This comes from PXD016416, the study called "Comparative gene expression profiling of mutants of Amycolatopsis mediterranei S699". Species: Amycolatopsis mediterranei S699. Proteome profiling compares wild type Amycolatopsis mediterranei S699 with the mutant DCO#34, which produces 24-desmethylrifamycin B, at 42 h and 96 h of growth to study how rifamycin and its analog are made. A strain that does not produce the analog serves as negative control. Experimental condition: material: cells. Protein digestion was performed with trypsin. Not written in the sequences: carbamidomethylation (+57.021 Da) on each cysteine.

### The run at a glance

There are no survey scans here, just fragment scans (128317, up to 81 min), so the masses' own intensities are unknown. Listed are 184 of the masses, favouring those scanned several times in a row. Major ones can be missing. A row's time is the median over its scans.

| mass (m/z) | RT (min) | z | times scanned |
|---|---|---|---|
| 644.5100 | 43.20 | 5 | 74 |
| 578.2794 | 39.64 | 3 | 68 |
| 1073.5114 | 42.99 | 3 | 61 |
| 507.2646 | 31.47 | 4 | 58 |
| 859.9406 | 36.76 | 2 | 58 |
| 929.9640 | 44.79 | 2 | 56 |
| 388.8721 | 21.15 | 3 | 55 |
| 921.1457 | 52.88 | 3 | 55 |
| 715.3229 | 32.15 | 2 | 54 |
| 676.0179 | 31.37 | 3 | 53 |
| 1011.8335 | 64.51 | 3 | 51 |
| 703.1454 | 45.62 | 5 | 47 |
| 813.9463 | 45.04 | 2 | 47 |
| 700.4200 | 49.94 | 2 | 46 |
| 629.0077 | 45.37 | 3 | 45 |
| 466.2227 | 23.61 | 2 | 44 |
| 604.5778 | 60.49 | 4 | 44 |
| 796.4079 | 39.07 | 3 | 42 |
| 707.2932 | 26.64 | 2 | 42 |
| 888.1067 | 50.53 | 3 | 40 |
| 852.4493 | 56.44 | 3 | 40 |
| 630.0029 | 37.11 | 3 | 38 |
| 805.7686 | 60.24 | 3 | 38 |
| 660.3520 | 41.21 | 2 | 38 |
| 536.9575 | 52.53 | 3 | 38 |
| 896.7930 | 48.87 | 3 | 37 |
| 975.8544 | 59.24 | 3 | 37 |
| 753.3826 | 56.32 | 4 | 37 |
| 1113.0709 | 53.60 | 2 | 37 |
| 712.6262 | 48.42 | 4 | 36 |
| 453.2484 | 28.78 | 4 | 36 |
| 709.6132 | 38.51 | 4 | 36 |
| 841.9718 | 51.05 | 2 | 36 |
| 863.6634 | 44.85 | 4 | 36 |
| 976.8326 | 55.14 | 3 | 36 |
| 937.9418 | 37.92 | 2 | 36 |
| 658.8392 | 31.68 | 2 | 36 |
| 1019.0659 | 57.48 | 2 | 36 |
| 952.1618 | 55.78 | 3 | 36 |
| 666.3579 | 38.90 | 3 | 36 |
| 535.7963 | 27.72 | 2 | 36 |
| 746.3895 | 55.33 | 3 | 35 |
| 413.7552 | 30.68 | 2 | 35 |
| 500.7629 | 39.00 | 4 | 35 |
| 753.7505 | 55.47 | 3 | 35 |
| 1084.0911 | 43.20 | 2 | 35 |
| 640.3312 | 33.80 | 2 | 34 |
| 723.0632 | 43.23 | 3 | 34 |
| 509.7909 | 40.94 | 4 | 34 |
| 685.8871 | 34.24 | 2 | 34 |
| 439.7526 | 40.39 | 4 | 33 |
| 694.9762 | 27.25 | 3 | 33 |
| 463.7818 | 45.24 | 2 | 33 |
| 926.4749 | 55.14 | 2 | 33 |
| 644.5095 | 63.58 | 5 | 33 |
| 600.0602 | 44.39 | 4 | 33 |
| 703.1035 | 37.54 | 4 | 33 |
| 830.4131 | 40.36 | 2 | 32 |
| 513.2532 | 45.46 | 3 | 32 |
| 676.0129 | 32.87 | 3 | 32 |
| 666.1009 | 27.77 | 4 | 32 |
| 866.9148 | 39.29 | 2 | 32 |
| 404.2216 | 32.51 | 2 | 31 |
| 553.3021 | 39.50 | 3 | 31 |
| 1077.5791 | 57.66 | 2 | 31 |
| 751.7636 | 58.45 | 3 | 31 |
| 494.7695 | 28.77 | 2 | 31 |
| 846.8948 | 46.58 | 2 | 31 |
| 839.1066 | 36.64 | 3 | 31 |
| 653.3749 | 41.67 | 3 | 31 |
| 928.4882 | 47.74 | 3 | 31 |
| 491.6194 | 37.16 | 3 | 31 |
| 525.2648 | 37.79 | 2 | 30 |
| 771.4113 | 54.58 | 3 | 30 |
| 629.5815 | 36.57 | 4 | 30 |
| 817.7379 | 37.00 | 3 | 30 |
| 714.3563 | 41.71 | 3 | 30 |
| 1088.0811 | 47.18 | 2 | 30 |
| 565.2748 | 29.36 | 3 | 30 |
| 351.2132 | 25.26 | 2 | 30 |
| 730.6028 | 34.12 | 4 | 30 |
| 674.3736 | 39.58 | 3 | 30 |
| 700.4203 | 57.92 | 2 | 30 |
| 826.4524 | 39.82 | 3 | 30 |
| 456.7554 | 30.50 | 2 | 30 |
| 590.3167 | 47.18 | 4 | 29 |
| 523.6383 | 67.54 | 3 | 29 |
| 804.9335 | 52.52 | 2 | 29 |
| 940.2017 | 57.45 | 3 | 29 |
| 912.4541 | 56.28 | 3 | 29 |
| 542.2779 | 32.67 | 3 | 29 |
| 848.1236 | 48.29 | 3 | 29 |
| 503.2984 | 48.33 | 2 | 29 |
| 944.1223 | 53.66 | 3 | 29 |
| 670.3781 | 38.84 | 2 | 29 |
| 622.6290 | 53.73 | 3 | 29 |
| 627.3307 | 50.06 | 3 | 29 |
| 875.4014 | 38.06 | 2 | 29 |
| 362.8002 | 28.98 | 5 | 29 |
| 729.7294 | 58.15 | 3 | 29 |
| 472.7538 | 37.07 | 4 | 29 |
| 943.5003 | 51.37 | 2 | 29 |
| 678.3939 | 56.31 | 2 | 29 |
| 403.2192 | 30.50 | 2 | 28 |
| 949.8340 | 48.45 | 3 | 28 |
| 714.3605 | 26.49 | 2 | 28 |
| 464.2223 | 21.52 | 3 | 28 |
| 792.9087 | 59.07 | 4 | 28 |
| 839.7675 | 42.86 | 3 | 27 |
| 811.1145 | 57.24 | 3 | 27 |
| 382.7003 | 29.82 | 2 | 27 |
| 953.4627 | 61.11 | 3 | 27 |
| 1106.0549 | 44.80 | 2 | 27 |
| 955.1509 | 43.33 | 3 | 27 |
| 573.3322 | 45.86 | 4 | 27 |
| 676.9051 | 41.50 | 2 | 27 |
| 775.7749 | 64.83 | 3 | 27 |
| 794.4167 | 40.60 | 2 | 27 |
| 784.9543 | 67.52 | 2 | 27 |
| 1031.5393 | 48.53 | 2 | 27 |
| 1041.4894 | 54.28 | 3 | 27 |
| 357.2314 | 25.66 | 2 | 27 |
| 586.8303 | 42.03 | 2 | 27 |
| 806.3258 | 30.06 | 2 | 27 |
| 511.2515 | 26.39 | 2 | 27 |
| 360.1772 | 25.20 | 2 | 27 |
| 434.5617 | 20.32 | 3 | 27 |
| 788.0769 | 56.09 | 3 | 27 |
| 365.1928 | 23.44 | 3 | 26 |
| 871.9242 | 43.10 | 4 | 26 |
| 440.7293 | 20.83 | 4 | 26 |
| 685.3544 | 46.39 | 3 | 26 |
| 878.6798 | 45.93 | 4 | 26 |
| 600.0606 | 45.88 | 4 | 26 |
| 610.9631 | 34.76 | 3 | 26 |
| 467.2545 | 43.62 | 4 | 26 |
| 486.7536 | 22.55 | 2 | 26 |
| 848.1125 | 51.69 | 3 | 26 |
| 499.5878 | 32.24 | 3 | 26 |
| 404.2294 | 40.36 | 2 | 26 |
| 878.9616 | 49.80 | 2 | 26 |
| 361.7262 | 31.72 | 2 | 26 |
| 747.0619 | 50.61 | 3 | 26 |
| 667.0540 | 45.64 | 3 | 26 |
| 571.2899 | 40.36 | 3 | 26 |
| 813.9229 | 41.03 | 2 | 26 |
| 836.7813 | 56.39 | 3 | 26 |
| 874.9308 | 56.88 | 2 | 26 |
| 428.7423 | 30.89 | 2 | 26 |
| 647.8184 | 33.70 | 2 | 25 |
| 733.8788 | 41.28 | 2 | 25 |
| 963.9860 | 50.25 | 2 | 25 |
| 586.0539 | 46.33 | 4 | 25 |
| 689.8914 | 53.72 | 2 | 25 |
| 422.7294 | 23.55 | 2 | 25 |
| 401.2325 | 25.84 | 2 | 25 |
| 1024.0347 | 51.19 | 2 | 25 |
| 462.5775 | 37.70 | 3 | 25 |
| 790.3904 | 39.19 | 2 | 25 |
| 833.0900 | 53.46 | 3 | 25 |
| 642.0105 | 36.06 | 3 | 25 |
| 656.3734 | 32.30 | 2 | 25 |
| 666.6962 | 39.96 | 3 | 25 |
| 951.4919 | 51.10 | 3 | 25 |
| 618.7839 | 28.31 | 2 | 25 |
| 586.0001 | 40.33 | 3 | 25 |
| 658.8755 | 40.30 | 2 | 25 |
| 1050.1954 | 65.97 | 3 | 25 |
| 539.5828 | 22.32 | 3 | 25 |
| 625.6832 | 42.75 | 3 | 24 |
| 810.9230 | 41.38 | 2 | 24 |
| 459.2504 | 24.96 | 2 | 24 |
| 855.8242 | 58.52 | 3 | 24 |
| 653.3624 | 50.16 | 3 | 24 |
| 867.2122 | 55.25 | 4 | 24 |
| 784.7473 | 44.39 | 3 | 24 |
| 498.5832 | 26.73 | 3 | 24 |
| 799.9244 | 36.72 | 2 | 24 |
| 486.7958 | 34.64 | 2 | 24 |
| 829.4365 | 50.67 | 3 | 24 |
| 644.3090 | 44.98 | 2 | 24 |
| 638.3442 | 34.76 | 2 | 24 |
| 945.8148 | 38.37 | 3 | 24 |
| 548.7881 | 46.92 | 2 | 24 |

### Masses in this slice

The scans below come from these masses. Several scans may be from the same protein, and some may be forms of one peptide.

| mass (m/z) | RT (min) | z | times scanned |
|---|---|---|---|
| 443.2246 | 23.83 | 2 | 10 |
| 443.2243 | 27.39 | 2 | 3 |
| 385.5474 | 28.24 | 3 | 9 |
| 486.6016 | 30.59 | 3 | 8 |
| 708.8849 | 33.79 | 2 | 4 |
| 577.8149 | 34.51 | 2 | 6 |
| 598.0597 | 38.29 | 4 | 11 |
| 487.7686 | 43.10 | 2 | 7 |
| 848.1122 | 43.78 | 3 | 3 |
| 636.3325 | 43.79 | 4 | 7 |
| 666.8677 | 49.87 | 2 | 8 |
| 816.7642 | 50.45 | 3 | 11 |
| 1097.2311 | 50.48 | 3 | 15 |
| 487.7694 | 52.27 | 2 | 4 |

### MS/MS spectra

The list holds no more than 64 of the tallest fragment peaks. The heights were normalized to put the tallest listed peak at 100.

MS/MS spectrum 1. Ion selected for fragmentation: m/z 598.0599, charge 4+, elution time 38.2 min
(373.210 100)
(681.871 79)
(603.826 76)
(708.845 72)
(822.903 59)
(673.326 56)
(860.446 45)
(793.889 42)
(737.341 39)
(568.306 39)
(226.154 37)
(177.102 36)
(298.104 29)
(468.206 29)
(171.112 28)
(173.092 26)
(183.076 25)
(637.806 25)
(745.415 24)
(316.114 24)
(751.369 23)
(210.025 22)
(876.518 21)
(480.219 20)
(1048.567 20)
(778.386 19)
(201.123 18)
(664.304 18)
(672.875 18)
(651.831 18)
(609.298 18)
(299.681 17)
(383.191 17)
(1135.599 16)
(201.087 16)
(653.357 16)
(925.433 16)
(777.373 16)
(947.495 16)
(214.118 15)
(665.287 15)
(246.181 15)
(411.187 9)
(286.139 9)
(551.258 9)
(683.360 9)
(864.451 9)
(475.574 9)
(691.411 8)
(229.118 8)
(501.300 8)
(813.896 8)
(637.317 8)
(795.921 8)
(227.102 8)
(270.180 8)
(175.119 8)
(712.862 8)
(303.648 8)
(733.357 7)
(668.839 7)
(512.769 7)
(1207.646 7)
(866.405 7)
Peak assignments:
373.210	y3
501.300	y4
299.681	y5 2+
745.415	y6
860.446	y7
712.862	y13 2+
475.574	y13 3+
214.118	b3
480.219	b5
551.258	b6
751.369	b8
864.451	b9
609.298	b12 2+
637.806	b13 2+
673.326	b14 2+
708.845	b15 2+
822.903	b17 2+
733.357	b8-H2O
947.495	b10-H2O
813.896	b17-H2O 2+
Matches: {"AAAEHASLLTHDGAAIDFPKPEK": 0.99}
Source protein: Aspartate-semialdehyde dehydrogenase (asd, A0A9R0UE36)

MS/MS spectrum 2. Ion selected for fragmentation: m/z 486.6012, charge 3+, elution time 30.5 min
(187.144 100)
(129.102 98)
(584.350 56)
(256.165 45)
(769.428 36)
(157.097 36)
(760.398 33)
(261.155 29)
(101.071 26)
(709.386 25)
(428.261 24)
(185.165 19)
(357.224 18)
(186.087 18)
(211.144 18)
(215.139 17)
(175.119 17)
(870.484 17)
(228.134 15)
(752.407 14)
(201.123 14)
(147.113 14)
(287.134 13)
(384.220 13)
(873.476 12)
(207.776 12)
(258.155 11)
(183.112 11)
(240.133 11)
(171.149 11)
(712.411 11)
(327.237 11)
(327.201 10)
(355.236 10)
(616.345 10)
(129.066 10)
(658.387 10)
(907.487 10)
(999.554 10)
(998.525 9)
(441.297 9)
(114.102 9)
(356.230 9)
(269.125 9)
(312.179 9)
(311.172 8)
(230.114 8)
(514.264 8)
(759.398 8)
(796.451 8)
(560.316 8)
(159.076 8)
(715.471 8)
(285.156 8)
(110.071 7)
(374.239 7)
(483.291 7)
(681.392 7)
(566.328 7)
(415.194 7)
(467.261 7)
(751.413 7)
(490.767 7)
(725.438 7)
Peak assignments: no ion series assigned
Matches: none found

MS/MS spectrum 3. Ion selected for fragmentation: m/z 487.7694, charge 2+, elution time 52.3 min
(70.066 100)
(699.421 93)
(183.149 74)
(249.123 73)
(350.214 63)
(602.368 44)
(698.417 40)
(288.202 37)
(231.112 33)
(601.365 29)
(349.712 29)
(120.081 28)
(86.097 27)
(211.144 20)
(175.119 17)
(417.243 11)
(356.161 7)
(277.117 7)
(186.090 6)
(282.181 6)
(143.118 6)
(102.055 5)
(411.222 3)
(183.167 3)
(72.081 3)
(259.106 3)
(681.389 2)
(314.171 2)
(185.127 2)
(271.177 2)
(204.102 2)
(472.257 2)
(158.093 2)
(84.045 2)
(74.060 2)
Peak assignments:
175.119	y1
288.202	y2
417.243	y3
601.365	y5
698.417	y6
349.712	y6 2+
277.117	b2
158.093	y1-NH3
271.177	y2-NH3
681.389	y6-NH3
259.106	b2-H2O
356.161	b3-H2O
102.055	a1
249.123	a2
183.149	int. PI-CO
185.127	int. IA
211.144	int. PI
282.181	int. PIA
314.171	int. IAE
411.222	int. PIAE
70.066	P immonium
84.045	E-H2O immonium
86.097	L/I immonium
120.081	F immonium
Matches: {"EFPIAELR": 0.99}
Source protein: Aspartate-semialdehyde dehydrogenase (asd, A0A9R0UE36)

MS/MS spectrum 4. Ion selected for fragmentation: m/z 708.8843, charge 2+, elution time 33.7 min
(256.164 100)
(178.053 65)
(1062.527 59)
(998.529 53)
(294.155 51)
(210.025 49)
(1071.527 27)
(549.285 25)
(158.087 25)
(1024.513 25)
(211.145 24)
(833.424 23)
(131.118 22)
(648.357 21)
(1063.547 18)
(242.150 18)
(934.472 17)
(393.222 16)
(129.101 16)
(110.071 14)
Peak assignments:
833.424	y8
934.472	y9
1062.527	y11
256.164	b3
998.529	y11-CH4SO
129.101	a2
Matches: {"VGVVGATGQVGAVM(+15.99)R": 0.90}
Source protein: Aspartate-semialdehyde dehydrogenase (asd, A0A9R0UE36)

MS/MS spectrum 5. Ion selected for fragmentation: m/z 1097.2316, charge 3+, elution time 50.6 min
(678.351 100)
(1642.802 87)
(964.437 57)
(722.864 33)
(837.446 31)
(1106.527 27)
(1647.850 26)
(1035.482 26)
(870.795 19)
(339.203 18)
Peak assignments:
678.351	y6
964.437	y9
1035.482	y10
1106.527	y11
722.864	y14 2+
1642.802	y16
837.446	b8
1647.850	b16
339.203	int. PLQ
Matches: {"ATELLTHAPGVELSEVPTPLQAAGNDPSYVGR": 0.60}
Source protein: Aspartate-semialdehyde dehydrogenase (asd, A0A9R0UE36), if the peptide is right

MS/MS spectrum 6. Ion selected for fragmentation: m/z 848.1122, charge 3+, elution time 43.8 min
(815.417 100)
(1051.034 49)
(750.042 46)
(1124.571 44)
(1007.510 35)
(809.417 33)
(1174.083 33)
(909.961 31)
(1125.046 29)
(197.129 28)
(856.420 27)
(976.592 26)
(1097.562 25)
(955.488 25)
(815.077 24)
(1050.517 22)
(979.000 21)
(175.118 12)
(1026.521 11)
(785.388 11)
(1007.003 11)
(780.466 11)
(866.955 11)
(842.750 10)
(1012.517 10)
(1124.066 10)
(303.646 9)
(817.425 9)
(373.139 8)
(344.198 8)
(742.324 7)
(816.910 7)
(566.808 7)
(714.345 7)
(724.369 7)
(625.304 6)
Peak assignments:
175.118	y1
566.808	y9 2+
816.910	y14 2+
909.961	y16 2+
1007.003	y18 2+
1050.517	y19 2+
1124.066	y20 2+
815.077	y22 3+
197.129	b2
724.369	b7
Matches: {"VPVFSGHSVSVNAEFERPLSVER": 0.90}
Source protein: Aspartate-semialdehyde dehydrogenase (asd, A0A9R0UE36)

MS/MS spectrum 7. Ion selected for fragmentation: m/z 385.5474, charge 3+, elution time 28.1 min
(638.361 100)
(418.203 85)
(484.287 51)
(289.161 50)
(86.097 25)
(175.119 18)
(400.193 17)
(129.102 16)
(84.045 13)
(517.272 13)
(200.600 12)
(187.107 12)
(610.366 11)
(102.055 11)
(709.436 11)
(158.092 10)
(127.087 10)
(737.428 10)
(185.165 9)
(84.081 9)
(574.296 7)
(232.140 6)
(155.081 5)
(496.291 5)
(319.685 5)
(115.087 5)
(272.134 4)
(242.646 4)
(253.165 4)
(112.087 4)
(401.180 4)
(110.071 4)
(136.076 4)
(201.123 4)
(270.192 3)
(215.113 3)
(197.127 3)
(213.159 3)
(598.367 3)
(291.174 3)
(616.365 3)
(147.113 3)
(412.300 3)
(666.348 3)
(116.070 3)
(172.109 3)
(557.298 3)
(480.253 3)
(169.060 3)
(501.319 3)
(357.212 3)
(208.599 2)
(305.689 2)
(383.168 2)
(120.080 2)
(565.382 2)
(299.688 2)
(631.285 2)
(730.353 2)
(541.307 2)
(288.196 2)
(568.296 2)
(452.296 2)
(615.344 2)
Peak assignments:
175.119	y1
232.140	y2
289.161	y3
418.203	y4
517.272	y5
574.296	y6
270.192	b2
484.287	b4
242.646	b4 2+
291.174	b5 2+
638.361	b6
319.685	b6 2+
737.428	b7
158.092	y1-NH3
215.113	y2-NH3
272.134	y3-NH3
400.193	y4-H2O
401.180	y4-NH3
200.600	y4-H2O 2+
253.165	b2-NH3
127.087	b2-NH3 2+
610.366	a6
709.436	a7
155.081	int. PG
84.045	E-H2O immonium
86.097	L/I immonium
102.055	E immonium
112.087	R-NH3 immonium
Matches: {"IRVDPGVEGGR": 0.99}
Source protein: Aspartate-semialdehyde dehydrogenase (asd, A0A9R0UE36)

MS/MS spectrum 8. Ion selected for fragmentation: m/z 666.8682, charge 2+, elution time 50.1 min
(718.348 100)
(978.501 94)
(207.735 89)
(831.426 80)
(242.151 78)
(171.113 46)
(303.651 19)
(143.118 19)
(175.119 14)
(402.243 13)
Peak assignments:
175.119	y1
402.243	y3
718.348	y6
831.426	y7
978.501	y8
171.113	b2
242.151	b3
143.118	a2
Matches: {"GLALFLSNDNLR": 0.99}
Source protein: Aspartate-semialdehyde dehydrogenase (asd, A0A9R0UE36)

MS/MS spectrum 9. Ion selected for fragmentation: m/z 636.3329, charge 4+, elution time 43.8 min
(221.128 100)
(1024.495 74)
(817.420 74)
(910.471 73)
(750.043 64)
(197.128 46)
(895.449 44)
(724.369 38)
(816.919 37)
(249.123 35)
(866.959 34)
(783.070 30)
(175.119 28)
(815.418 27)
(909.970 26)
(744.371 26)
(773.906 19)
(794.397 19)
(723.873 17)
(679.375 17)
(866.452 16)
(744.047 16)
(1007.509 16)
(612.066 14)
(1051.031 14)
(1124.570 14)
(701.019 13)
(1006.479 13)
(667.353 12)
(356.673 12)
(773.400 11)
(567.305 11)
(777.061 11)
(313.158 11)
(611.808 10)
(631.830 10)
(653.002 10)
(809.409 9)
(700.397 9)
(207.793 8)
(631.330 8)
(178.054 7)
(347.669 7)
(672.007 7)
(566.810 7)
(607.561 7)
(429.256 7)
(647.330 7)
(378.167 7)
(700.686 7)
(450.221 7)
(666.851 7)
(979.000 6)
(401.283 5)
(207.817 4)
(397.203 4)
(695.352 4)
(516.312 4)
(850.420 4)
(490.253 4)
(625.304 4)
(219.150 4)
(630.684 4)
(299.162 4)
Same neutral mass as scan 6, in a different charge state and at about the same time. Shared peaks include scan 6's b2, b7, y1, y9 2+, y14 2+ and y16 2+.
Peak assignments:
175.119	y1
700.397	y6
566.810	y9 2+
631.330	y10 2+
666.851	y11 2+
723.873	y12 2+
773.400	y13 2+
816.919	y14 2+
866.452	y15 2+
909.970	y16 2+
700.686	y19 3+
197.128	b2
724.369	b7
910.471	b9
647.330	b18 3+
397.203	b8-H2O 2+
631.830	parent-H2O 4+
625.304	int. PVFSGH
701.019	y19 3+ M+1
773.906	y13 2+ M+1
Matches: {"VPVFSGHSVSVNAEFERPLSVER": 0.99}
Source protein: Aspartate-semialdehyde dehydrogenase (asd, A0A9R0UE36)

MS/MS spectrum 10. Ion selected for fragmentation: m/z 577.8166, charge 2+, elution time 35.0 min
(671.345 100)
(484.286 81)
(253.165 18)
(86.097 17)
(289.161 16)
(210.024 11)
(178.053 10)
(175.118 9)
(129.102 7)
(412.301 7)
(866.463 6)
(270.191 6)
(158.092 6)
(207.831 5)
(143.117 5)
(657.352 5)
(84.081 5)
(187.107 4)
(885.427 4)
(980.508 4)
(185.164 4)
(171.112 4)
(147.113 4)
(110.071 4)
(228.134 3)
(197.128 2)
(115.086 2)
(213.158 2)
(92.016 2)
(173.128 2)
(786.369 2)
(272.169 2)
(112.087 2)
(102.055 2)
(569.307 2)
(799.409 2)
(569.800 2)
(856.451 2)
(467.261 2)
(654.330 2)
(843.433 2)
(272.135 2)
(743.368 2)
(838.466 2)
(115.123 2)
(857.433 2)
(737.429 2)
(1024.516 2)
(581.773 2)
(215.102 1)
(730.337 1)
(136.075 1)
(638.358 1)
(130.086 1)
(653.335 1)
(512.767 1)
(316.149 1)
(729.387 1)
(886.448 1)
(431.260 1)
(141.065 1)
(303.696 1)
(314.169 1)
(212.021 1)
Same neutral mass as scan 7, in a different charge state, but 7 min later. The peaks in common include scan 7's b2, b4, b6, b7, y1 and y3.
Peak assignments:
175.118	y1
289.161	y3
671.345	y7
786.369	y8
885.427	y9
270.191	b2
484.286	b4
638.358	b6
737.429	b7
866.463	b8
980.508	b10
158.092	y1-NH3
272.135	y3-NH3
653.335	y7-H2O
1024.516	y10-NH3
512.767	y10-NH3 2+
253.165	b2-NH3
467.261	b4-NH3
569.307	parent-NH3 2+
187.107	int. VD-CO
215.102	int. VD
86.097	L/I immonium
102.055	E immonium
112.087	R-NH3 immonium
Matches: {"IRVDPGVEGGR": 0.99}
Source protein: Aspartate-semialdehyde dehydrogenase (asd, A0A9R0UE36)
Likely also present: GLGAGAAPEVGQK/2 at m/z 577.81, with y1 147.113, b2 171.112, b3 228.134, y4 431.260, y6 657.352, y9 856.451

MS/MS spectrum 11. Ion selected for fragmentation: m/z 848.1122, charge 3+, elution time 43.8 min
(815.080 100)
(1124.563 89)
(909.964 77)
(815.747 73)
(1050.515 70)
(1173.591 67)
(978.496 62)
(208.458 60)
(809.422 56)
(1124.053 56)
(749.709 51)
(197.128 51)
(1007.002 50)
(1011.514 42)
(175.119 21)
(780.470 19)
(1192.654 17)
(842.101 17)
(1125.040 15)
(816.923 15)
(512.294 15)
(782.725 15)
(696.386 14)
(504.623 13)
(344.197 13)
Same precursor as scan 6 and at about the same time. Recurring here: that scan's b2, y1, y14 2+, y16 2+, y18 2+, y19 2+, y20 2+ and y22 3+.
Peak assignments:
175.119	y1
816.923	y14 2+
909.964	y16 2+
978.496	y17 2+
1007.002	y18 2+
1050.515	y19 2+
1124.053	y20 2+
749.709	y20 3+
1173.591	y21 2+
782.725	y21 3+
815.080	y22 3+
197.128	b2
512.294	b5-H2O
842.101	parent-H2O 3+
344.197	int. PVF
1124.563	y20 2+ M+1
Matches: {"VPVFSGHSVSVNAEFERPLSVER": 0.90}
Source protein: Aspartate-semialdehyde dehydrogenase (asd, A0A9R0UE36)

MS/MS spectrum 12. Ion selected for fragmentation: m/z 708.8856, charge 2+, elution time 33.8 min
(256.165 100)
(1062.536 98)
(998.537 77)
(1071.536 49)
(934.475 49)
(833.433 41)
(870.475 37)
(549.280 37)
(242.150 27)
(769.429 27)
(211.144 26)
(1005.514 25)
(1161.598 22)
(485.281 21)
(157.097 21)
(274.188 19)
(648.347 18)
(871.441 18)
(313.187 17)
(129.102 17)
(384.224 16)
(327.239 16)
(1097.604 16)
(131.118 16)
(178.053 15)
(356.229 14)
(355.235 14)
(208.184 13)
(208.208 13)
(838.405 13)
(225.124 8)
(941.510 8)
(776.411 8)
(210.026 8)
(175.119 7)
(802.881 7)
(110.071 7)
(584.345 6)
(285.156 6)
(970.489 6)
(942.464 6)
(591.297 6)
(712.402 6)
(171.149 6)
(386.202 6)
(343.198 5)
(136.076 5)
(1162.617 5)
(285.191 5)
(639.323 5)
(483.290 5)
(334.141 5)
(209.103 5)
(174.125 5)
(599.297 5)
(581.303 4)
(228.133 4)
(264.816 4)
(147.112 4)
Same precursor as scan 4 and at about the same time. The peaks in common include scan 4's b3, y8, y9 and y11.
Peak assignments:
175.119	y1
549.280	y5
648.347	y6
776.411	y7
833.433	y8
934.475	y9
1005.514	y10
1062.536	y11
1161.598	y12
581.303	y12 2+
157.097	b2
256.165	b3
355.235	b4
483.290	b6
584.345	b7
769.429	b9
485.281	y5-CH4SO
870.475	y9-CH4SO
941.510	y10-CH4SO
998.537	y11-CH4SO
1097.604	y12-CH4SO
129.102	a2
327.239	a4
228.133	int. QV
285.156	int. GQV
313.187	int. GVVG
386.202	int. TGQV
Matches: {"VGVVGATGQVGAVM(+15.99)R": 0.99}
Source protein: Aspartate-semialdehyde dehydrogenase (asd, A0A9R0UE36)

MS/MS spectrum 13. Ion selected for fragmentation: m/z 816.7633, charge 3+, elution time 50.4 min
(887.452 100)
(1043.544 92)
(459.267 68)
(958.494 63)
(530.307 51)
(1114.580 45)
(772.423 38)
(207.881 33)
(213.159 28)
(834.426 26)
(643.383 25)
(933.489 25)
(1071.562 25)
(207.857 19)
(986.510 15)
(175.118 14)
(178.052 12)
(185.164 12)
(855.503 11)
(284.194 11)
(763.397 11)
Peak assignments:
175.118	y1
459.267	y4
530.307	y5
643.383	y6
772.423	y7
887.452	y8
986.510	y9
1043.544	y10
1114.580	y11
213.159	b2
284.194	b3
763.397	b7
834.426	b8
933.489	b9
185.164	a2
Matches: {"LVASTYQAVSGSGLAGVDELAGQVR": 0.99}
Source protein: Aspartate-semialdehyde dehydrogenase (asd, A0A9R0UE36)

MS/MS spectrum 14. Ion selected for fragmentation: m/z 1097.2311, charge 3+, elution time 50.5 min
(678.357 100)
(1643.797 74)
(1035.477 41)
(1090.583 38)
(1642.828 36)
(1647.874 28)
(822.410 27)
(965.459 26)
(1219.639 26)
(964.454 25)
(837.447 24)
Peak assignments:
678.357	y6
964.454	y9
1035.477	y10
1642.828	y16
837.447	b8
1090.583	b11
1219.639	b12
1647.874	b16
965.459	y9 M+1
Matches: {"ATELLTHAPGVELSEVPTPLQAAGNDPSYVGR": 0.60}
Source protein: Aspartate-semialdehyde dehydrogenase (asd, A0A9R0UE36), if the peptide is right

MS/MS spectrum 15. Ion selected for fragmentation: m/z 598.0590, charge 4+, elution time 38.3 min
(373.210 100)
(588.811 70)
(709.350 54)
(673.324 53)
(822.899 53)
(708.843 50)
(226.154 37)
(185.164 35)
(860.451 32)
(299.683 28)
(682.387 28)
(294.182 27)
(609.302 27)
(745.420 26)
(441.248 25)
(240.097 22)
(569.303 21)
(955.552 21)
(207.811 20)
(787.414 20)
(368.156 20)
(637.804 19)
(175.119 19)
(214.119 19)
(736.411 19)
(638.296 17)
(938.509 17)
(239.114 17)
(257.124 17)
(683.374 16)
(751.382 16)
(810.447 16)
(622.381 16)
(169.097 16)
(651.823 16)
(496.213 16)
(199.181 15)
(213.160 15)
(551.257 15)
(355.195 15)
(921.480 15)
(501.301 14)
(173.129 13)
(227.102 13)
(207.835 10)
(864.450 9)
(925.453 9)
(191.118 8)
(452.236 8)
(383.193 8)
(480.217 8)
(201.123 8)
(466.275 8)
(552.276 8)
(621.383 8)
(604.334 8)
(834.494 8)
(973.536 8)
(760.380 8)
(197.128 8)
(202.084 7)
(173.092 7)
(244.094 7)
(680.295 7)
The same precursor as scan 1 and at about the same time. The peaks in common include that scan's b14 2+, b15 2+, b17 2+, y3, y4, y5 2+, y6 and y7.
Peak assignments:
373.210	y3
501.301	y4
299.683	y5 2+
745.420	y6
860.451	y7
973.536	y8
214.119	b3
480.217	b5
551.257	b6
638.296	b7
751.382	b8
864.450	b9
609.302	b12 2+
637.804	b13 2+
673.324	b14 2+
708.843	b15 2+
822.899	b17 2+
355.195	y3-H2O
244.094	int. DGA
709.350	b15 2+ M+1
Matches: {"AAAEHASLLTHDGAAIDFPKPEK": 0.99}
Source protein: Aspartate-semialdehyde dehydrogenase (asd, A0A9R0UE36)

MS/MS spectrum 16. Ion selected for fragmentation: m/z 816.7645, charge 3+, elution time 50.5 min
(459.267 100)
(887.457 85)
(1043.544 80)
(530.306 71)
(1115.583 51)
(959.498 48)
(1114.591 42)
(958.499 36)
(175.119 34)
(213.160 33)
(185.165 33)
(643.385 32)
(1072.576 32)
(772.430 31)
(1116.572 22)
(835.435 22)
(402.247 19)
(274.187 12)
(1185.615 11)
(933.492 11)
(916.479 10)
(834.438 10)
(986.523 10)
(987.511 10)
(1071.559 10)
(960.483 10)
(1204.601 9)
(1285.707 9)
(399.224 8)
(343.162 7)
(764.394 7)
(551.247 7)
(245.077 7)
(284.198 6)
The same precursor as scan 13 and at about the same time. Recurring here: that scan's y4, y5, y6, y7, y8, y9, y10 and y11.
Peak assignments:
175.119	y1
274.187	y2
402.247	y3
459.267	y4
530.306	y5
643.385	y6
772.430	y7
887.457	y8
986.523	y9
1043.544	y10
1114.591	y11
213.160	b2
284.198	b3
834.438	b8
933.492	b9
916.479	b9-NH3
185.165	a2
245.077	int. DE
343.162	int. AGVD
Matches: {"LVASTYQAVSGSGLAGVDELAGQVR": 0.99}
Source protein: Aspartate-semialdehyde dehydrogenase (asd, A0A9R0UE36)

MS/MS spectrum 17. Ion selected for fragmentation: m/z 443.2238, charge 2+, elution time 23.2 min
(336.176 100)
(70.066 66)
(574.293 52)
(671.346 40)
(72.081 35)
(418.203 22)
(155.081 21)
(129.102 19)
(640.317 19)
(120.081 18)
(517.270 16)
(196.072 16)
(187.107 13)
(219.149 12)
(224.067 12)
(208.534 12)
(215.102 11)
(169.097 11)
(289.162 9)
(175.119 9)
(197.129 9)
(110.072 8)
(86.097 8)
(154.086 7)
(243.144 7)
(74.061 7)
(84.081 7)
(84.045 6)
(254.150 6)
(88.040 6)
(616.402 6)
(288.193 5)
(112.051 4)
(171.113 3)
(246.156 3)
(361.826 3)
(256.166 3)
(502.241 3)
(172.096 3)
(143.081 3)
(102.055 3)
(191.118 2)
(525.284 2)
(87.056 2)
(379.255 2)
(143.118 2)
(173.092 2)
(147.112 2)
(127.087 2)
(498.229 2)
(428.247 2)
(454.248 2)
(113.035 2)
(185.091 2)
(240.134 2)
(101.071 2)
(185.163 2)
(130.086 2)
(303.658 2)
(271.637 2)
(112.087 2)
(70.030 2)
Relative to scan 10, this peptide measures about 269.19 Da lighter. The peaks in common include scan 10's y1, y3 and y7. Moved by the same mass: scan 10's b4 to 215.102 (b2 here).
Peak assignments:
175.119	y1
289.162	y3
418.203	y4
517.270	y5
574.293	y6
671.346	y7
336.176	y7 2+
215.102	b2
187.107	a2
127.087	int. PG-CO
155.081	int. PG
254.150	int. PGV
70.066	P immonium
72.081	V immonium
84.045	E-H2O immonium
88.040	D immonium
102.055	E immonium
112.087	R-NH3 immonium
Matches: {"VDPGVEGGR": 0.99}
Source protein: Aspartate-semialdehyde dehydrogenase (asd, A0A9R0UE36)

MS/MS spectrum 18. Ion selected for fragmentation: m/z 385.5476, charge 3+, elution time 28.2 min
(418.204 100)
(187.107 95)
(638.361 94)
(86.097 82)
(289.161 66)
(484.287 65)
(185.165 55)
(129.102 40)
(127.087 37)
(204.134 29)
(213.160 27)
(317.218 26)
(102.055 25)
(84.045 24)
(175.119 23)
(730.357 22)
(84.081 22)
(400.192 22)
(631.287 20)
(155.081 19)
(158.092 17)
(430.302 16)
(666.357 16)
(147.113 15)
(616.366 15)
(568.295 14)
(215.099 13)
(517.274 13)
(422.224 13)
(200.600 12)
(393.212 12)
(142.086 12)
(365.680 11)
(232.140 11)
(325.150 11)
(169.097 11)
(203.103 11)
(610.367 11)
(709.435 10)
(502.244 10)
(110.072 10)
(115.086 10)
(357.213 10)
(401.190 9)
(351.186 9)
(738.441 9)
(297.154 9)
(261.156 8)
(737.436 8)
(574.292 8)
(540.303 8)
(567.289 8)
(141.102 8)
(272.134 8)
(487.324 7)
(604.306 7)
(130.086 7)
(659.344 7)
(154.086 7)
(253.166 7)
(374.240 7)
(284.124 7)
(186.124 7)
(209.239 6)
Same precursor as scan 7 and at about the same time. The peaks in common include that scan's b6, b7, y1, y2, y3, y4, y5 and y6.
Peak assignments:
175.119	y1
232.140	y2
289.161	y3
418.204	y4
517.274	y5
574.292	y6
484.287	b4
638.361	b6
737.436	b7
158.092	y1-NH3
272.134	y3-NH3
400.192	y4-H2O
200.600	y4-H2O 2+
253.166	b2-NH3
127.087	b2-NH3 2+
610.367	a6
709.435	a7
84.045	E-H2O immonium
86.097	L/I immonium
102.055	E immonium
Matches: {"IRVDPGVEGGR": 0.99}
Source protein: Aspartate-semialdehyde dehydrogenase (asd, A0A9R0UE36)
Likely also present: GPELLNK/2 at m/z 385.72, with y1 147.113, b2 155.081, y2 261.156, b3 284.124, y3 374.240, y4 487.324, y5 616.366

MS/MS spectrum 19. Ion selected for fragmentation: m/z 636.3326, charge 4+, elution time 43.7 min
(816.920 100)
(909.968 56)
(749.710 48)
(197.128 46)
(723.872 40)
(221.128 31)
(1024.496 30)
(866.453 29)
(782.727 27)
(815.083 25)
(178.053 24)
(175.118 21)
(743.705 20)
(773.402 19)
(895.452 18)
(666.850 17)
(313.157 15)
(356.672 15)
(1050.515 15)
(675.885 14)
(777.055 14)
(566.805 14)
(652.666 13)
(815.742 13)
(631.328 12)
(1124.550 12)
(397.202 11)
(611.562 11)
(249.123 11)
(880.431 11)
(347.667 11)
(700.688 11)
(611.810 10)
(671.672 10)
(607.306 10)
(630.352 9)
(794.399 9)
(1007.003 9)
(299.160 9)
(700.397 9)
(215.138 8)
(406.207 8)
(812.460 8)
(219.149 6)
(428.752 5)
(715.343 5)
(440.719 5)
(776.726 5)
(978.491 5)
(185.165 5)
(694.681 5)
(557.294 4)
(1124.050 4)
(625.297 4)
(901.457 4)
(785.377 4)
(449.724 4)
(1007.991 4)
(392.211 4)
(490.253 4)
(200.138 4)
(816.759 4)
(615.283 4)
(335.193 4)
The same precursor as scan 9 and at about the same time. Shared peaks include that scan's y10 2+, y11 2+, y12 2+, y13 2+, y14 2+, y15 2+, y16 2+ and y19 3+.
Peak assignments:
175.118	y1
490.253	y4
700.397	y6
428.752	y7 2+
566.805	y9 2+
631.328	y10 2+
666.850	y11 2+
723.872	y12 2+
773.402	y13 2+
816.920	y14 2+
866.453	y15 2+
909.968	y16 2+
978.491	y17 2+
652.666	y17 3+
1007.003	y18 2+
671.672	y18 3+
1050.515	y19 2+
700.688	y19 3+
1124.050	y20 2+
749.710	y20 3+
782.727	y21 3+
815.083	y22 3+
611.562	y22 4+
197.128	b2
406.207	b8 2+
715.343	y12-NH3 2+
901.457	y16-NH3 2+
397.202	b8-H2O 2+
611.810	y22 4+ M+1
Matches: {"VPVFSGHSVSVNAEFERPLSVER": 0.99}
Source protein: Aspartate-semialdehyde dehydrogenase (asd, A0A9R0UE36)

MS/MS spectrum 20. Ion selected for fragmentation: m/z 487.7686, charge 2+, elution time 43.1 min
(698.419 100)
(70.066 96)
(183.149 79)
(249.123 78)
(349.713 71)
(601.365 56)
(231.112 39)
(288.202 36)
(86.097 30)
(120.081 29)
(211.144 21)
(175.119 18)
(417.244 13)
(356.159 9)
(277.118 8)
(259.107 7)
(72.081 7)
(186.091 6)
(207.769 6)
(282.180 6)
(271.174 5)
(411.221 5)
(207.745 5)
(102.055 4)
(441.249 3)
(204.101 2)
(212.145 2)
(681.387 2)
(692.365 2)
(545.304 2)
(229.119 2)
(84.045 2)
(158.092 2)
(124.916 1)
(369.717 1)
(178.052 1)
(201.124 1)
The same precursor as scan 3, but 9 min earlier. Shared peaks include scan 3's b2, y1, y2, y3, y5, y6 and y6 2+.
Peak assignments:
175.119	y1
288.202	y2
417.244	y3
601.365	y5
698.419	y6
349.713	y6 2+
277.118	b2
158.092	y1-NH3
271.174	y2-NH3
681.387	y6-NH3
259.107	b2-H2O
356.159	b3-H2O
102.055	a1
249.123	a2
183.149	int. PI-CO
211.144	int. PI
282.180	int. PIA
411.221	int. PIAE
70.066	P immonium
84.045	E-H2O immonium
86.097	L/I immonium
120.081	F immonium
212.145	int. PI M+1
Matches: {"EFPIAELR": 0.99}
Source protein: Aspartate-semialdehyde dehydrogenase (asd, A0A9R0UE36)

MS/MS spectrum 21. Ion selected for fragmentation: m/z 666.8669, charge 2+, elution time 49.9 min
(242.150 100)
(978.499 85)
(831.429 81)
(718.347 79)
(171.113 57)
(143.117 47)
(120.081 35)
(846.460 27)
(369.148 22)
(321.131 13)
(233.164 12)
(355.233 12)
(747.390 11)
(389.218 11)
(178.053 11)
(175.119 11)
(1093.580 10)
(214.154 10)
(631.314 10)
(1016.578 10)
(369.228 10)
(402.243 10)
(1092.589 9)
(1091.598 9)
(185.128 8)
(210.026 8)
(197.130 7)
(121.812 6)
The same precursor as scan 8 and at about the same time. Shared peaks include that scan's b2, b3, y1, y3, y6, y7 and y8.
Peak assignments:
175.119	y1
402.243	y3
631.314	y5
718.347	y6
831.429	y7
978.499	y8
171.113	b2
242.150	b3
355.233	b4
143.117	a2
214.154	a3
185.128	int. LA
120.081	F immonium
Matches: {"GLALFLSNDNLR": 0.99}
Source protein: Aspartate-semialdehyde dehydrogenase (asd, A0A9R0UE36)

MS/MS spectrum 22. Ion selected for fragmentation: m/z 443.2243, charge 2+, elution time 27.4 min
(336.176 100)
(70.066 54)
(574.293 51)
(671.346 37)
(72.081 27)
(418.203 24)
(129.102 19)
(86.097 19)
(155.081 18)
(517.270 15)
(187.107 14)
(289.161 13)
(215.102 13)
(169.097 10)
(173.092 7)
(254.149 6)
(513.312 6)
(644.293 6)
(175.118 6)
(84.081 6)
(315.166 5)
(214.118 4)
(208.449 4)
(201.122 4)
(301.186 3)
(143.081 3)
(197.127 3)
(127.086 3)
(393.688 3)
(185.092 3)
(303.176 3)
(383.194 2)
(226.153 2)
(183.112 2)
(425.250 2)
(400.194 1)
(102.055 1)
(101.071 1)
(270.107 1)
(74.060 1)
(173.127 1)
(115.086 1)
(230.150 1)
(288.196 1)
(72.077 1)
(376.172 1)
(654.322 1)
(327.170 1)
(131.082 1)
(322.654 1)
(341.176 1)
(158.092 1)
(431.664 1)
The same precursor as scan 17, but 4 min later. Shared peaks include scan 17's b2, y1, y3, y4, y5, y6, y7 and y7 2+.
Peak assignments:
175.118	y1
289.161	y3
418.203	y4
517.270	y5
574.293	y6
671.346	y7
336.176	y7 2+
393.688	y8 2+
215.102	b2
158.092	y1-NH3
400.194	y4-H2O
327.170	y7-H2O 2+
187.107	a2
127.086	int. PG-CO
155.081	int. PG
254.149	int. PGV
270.107	int. DPG
383.194	int. PGVE
70.066	P immonium
72.081	V immonium
102.055	E immonium
Matches: {"VDPGVEGGR": 0.99}
Source protein: Aspartate-semialdehyde dehydrogenase (asd, A0A9R0UE36)

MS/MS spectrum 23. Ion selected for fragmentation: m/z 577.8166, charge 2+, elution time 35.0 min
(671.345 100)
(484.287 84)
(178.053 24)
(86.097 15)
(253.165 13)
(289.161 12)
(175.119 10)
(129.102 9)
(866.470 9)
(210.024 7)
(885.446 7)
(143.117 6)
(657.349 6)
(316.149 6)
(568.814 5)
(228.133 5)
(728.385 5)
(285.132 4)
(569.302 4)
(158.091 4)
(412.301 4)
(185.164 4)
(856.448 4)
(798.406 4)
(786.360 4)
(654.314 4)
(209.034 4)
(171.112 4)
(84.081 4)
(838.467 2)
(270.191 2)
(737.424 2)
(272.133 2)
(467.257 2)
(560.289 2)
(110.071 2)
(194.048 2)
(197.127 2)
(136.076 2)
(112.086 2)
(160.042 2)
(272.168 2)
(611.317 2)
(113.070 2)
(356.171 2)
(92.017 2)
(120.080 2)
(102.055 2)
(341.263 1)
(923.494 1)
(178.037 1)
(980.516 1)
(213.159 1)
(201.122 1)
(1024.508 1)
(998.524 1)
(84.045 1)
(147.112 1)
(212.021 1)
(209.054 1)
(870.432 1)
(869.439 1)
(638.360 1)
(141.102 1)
The same precursor as scan 10 and at about the same time. Recurring here: that scan's b6, b7, b8, b10, y1, y3, y7 and y9.
Peak assignments:
175.119	y1
289.161	y3
671.345	y7
885.446	y9
270.191	b2
484.287	b4
638.360	b6
737.424	b7
866.470	b8
923.494	b9
980.516	b10
158.091	y1-NH3
272.133	y3-NH3
654.314	y7-NH3
1024.508	y10-NH3
253.165	b2-NH3
467.257	b4-NH3
341.263	a3
568.814	parent-H2O 2+
569.302	parent-NH3 2+
84.045	E-H2O immonium
86.097	L/I immonium
102.055	E immonium
112.086	R-NH3 immonium
Matches: {"IRVDPGVEGGR": 0.99}
Source protein: Aspartate-semialdehyde dehydrogenase (asd, A0A9R0UE36)

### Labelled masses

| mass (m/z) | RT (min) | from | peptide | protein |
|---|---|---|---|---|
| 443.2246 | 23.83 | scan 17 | VDPGVEGGR | asd |
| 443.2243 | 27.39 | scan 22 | VDPGVEGGR | asd |
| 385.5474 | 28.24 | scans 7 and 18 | IRVDPGVEGGR | asd |
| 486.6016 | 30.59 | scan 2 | unknown | - |
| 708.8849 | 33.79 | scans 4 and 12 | VGVVGATGQVGAVM(+15.99)R | asd |
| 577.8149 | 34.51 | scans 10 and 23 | IRVDPGVEGGR | asd |
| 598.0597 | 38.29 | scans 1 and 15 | AAAEHASLLTHDGAAIDFPKPEK | asd |
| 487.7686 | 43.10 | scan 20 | EFPIAELR | asd |
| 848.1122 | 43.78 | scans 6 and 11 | VPVFSGHSVSVNAEFERPLSVER | asd |
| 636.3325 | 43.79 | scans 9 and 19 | VPVFSGHSVSVNAEFERPLSVER | asd |
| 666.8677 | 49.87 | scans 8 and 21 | GLALFLSNDNLR | asd |
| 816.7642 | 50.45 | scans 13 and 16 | LVASTYQAVSGSGLAGVDELAGQVR | asd |
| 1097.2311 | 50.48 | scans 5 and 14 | ATELLTHAPGVELSEVPTPLQAAGNDPSYVGR (uncertain) | asd, if the peptide is right |
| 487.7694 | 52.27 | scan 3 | EFPIAELR | asd |

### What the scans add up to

- Scans 1, 3, 4, 6, 7, 8, 9, 10, 11, 12, 13, 15, 16, 17, 18, 19, 20, 21, 22 and 23: 8 peptides of Aspartate-semialdehyde dehydrogenase (asd, A0A9R0UE36). These scans cover residues 7-21, 28-35, 152-199, 251-273 and 306-328 of its 346 residues. Scans 5 and 14 may belong here too.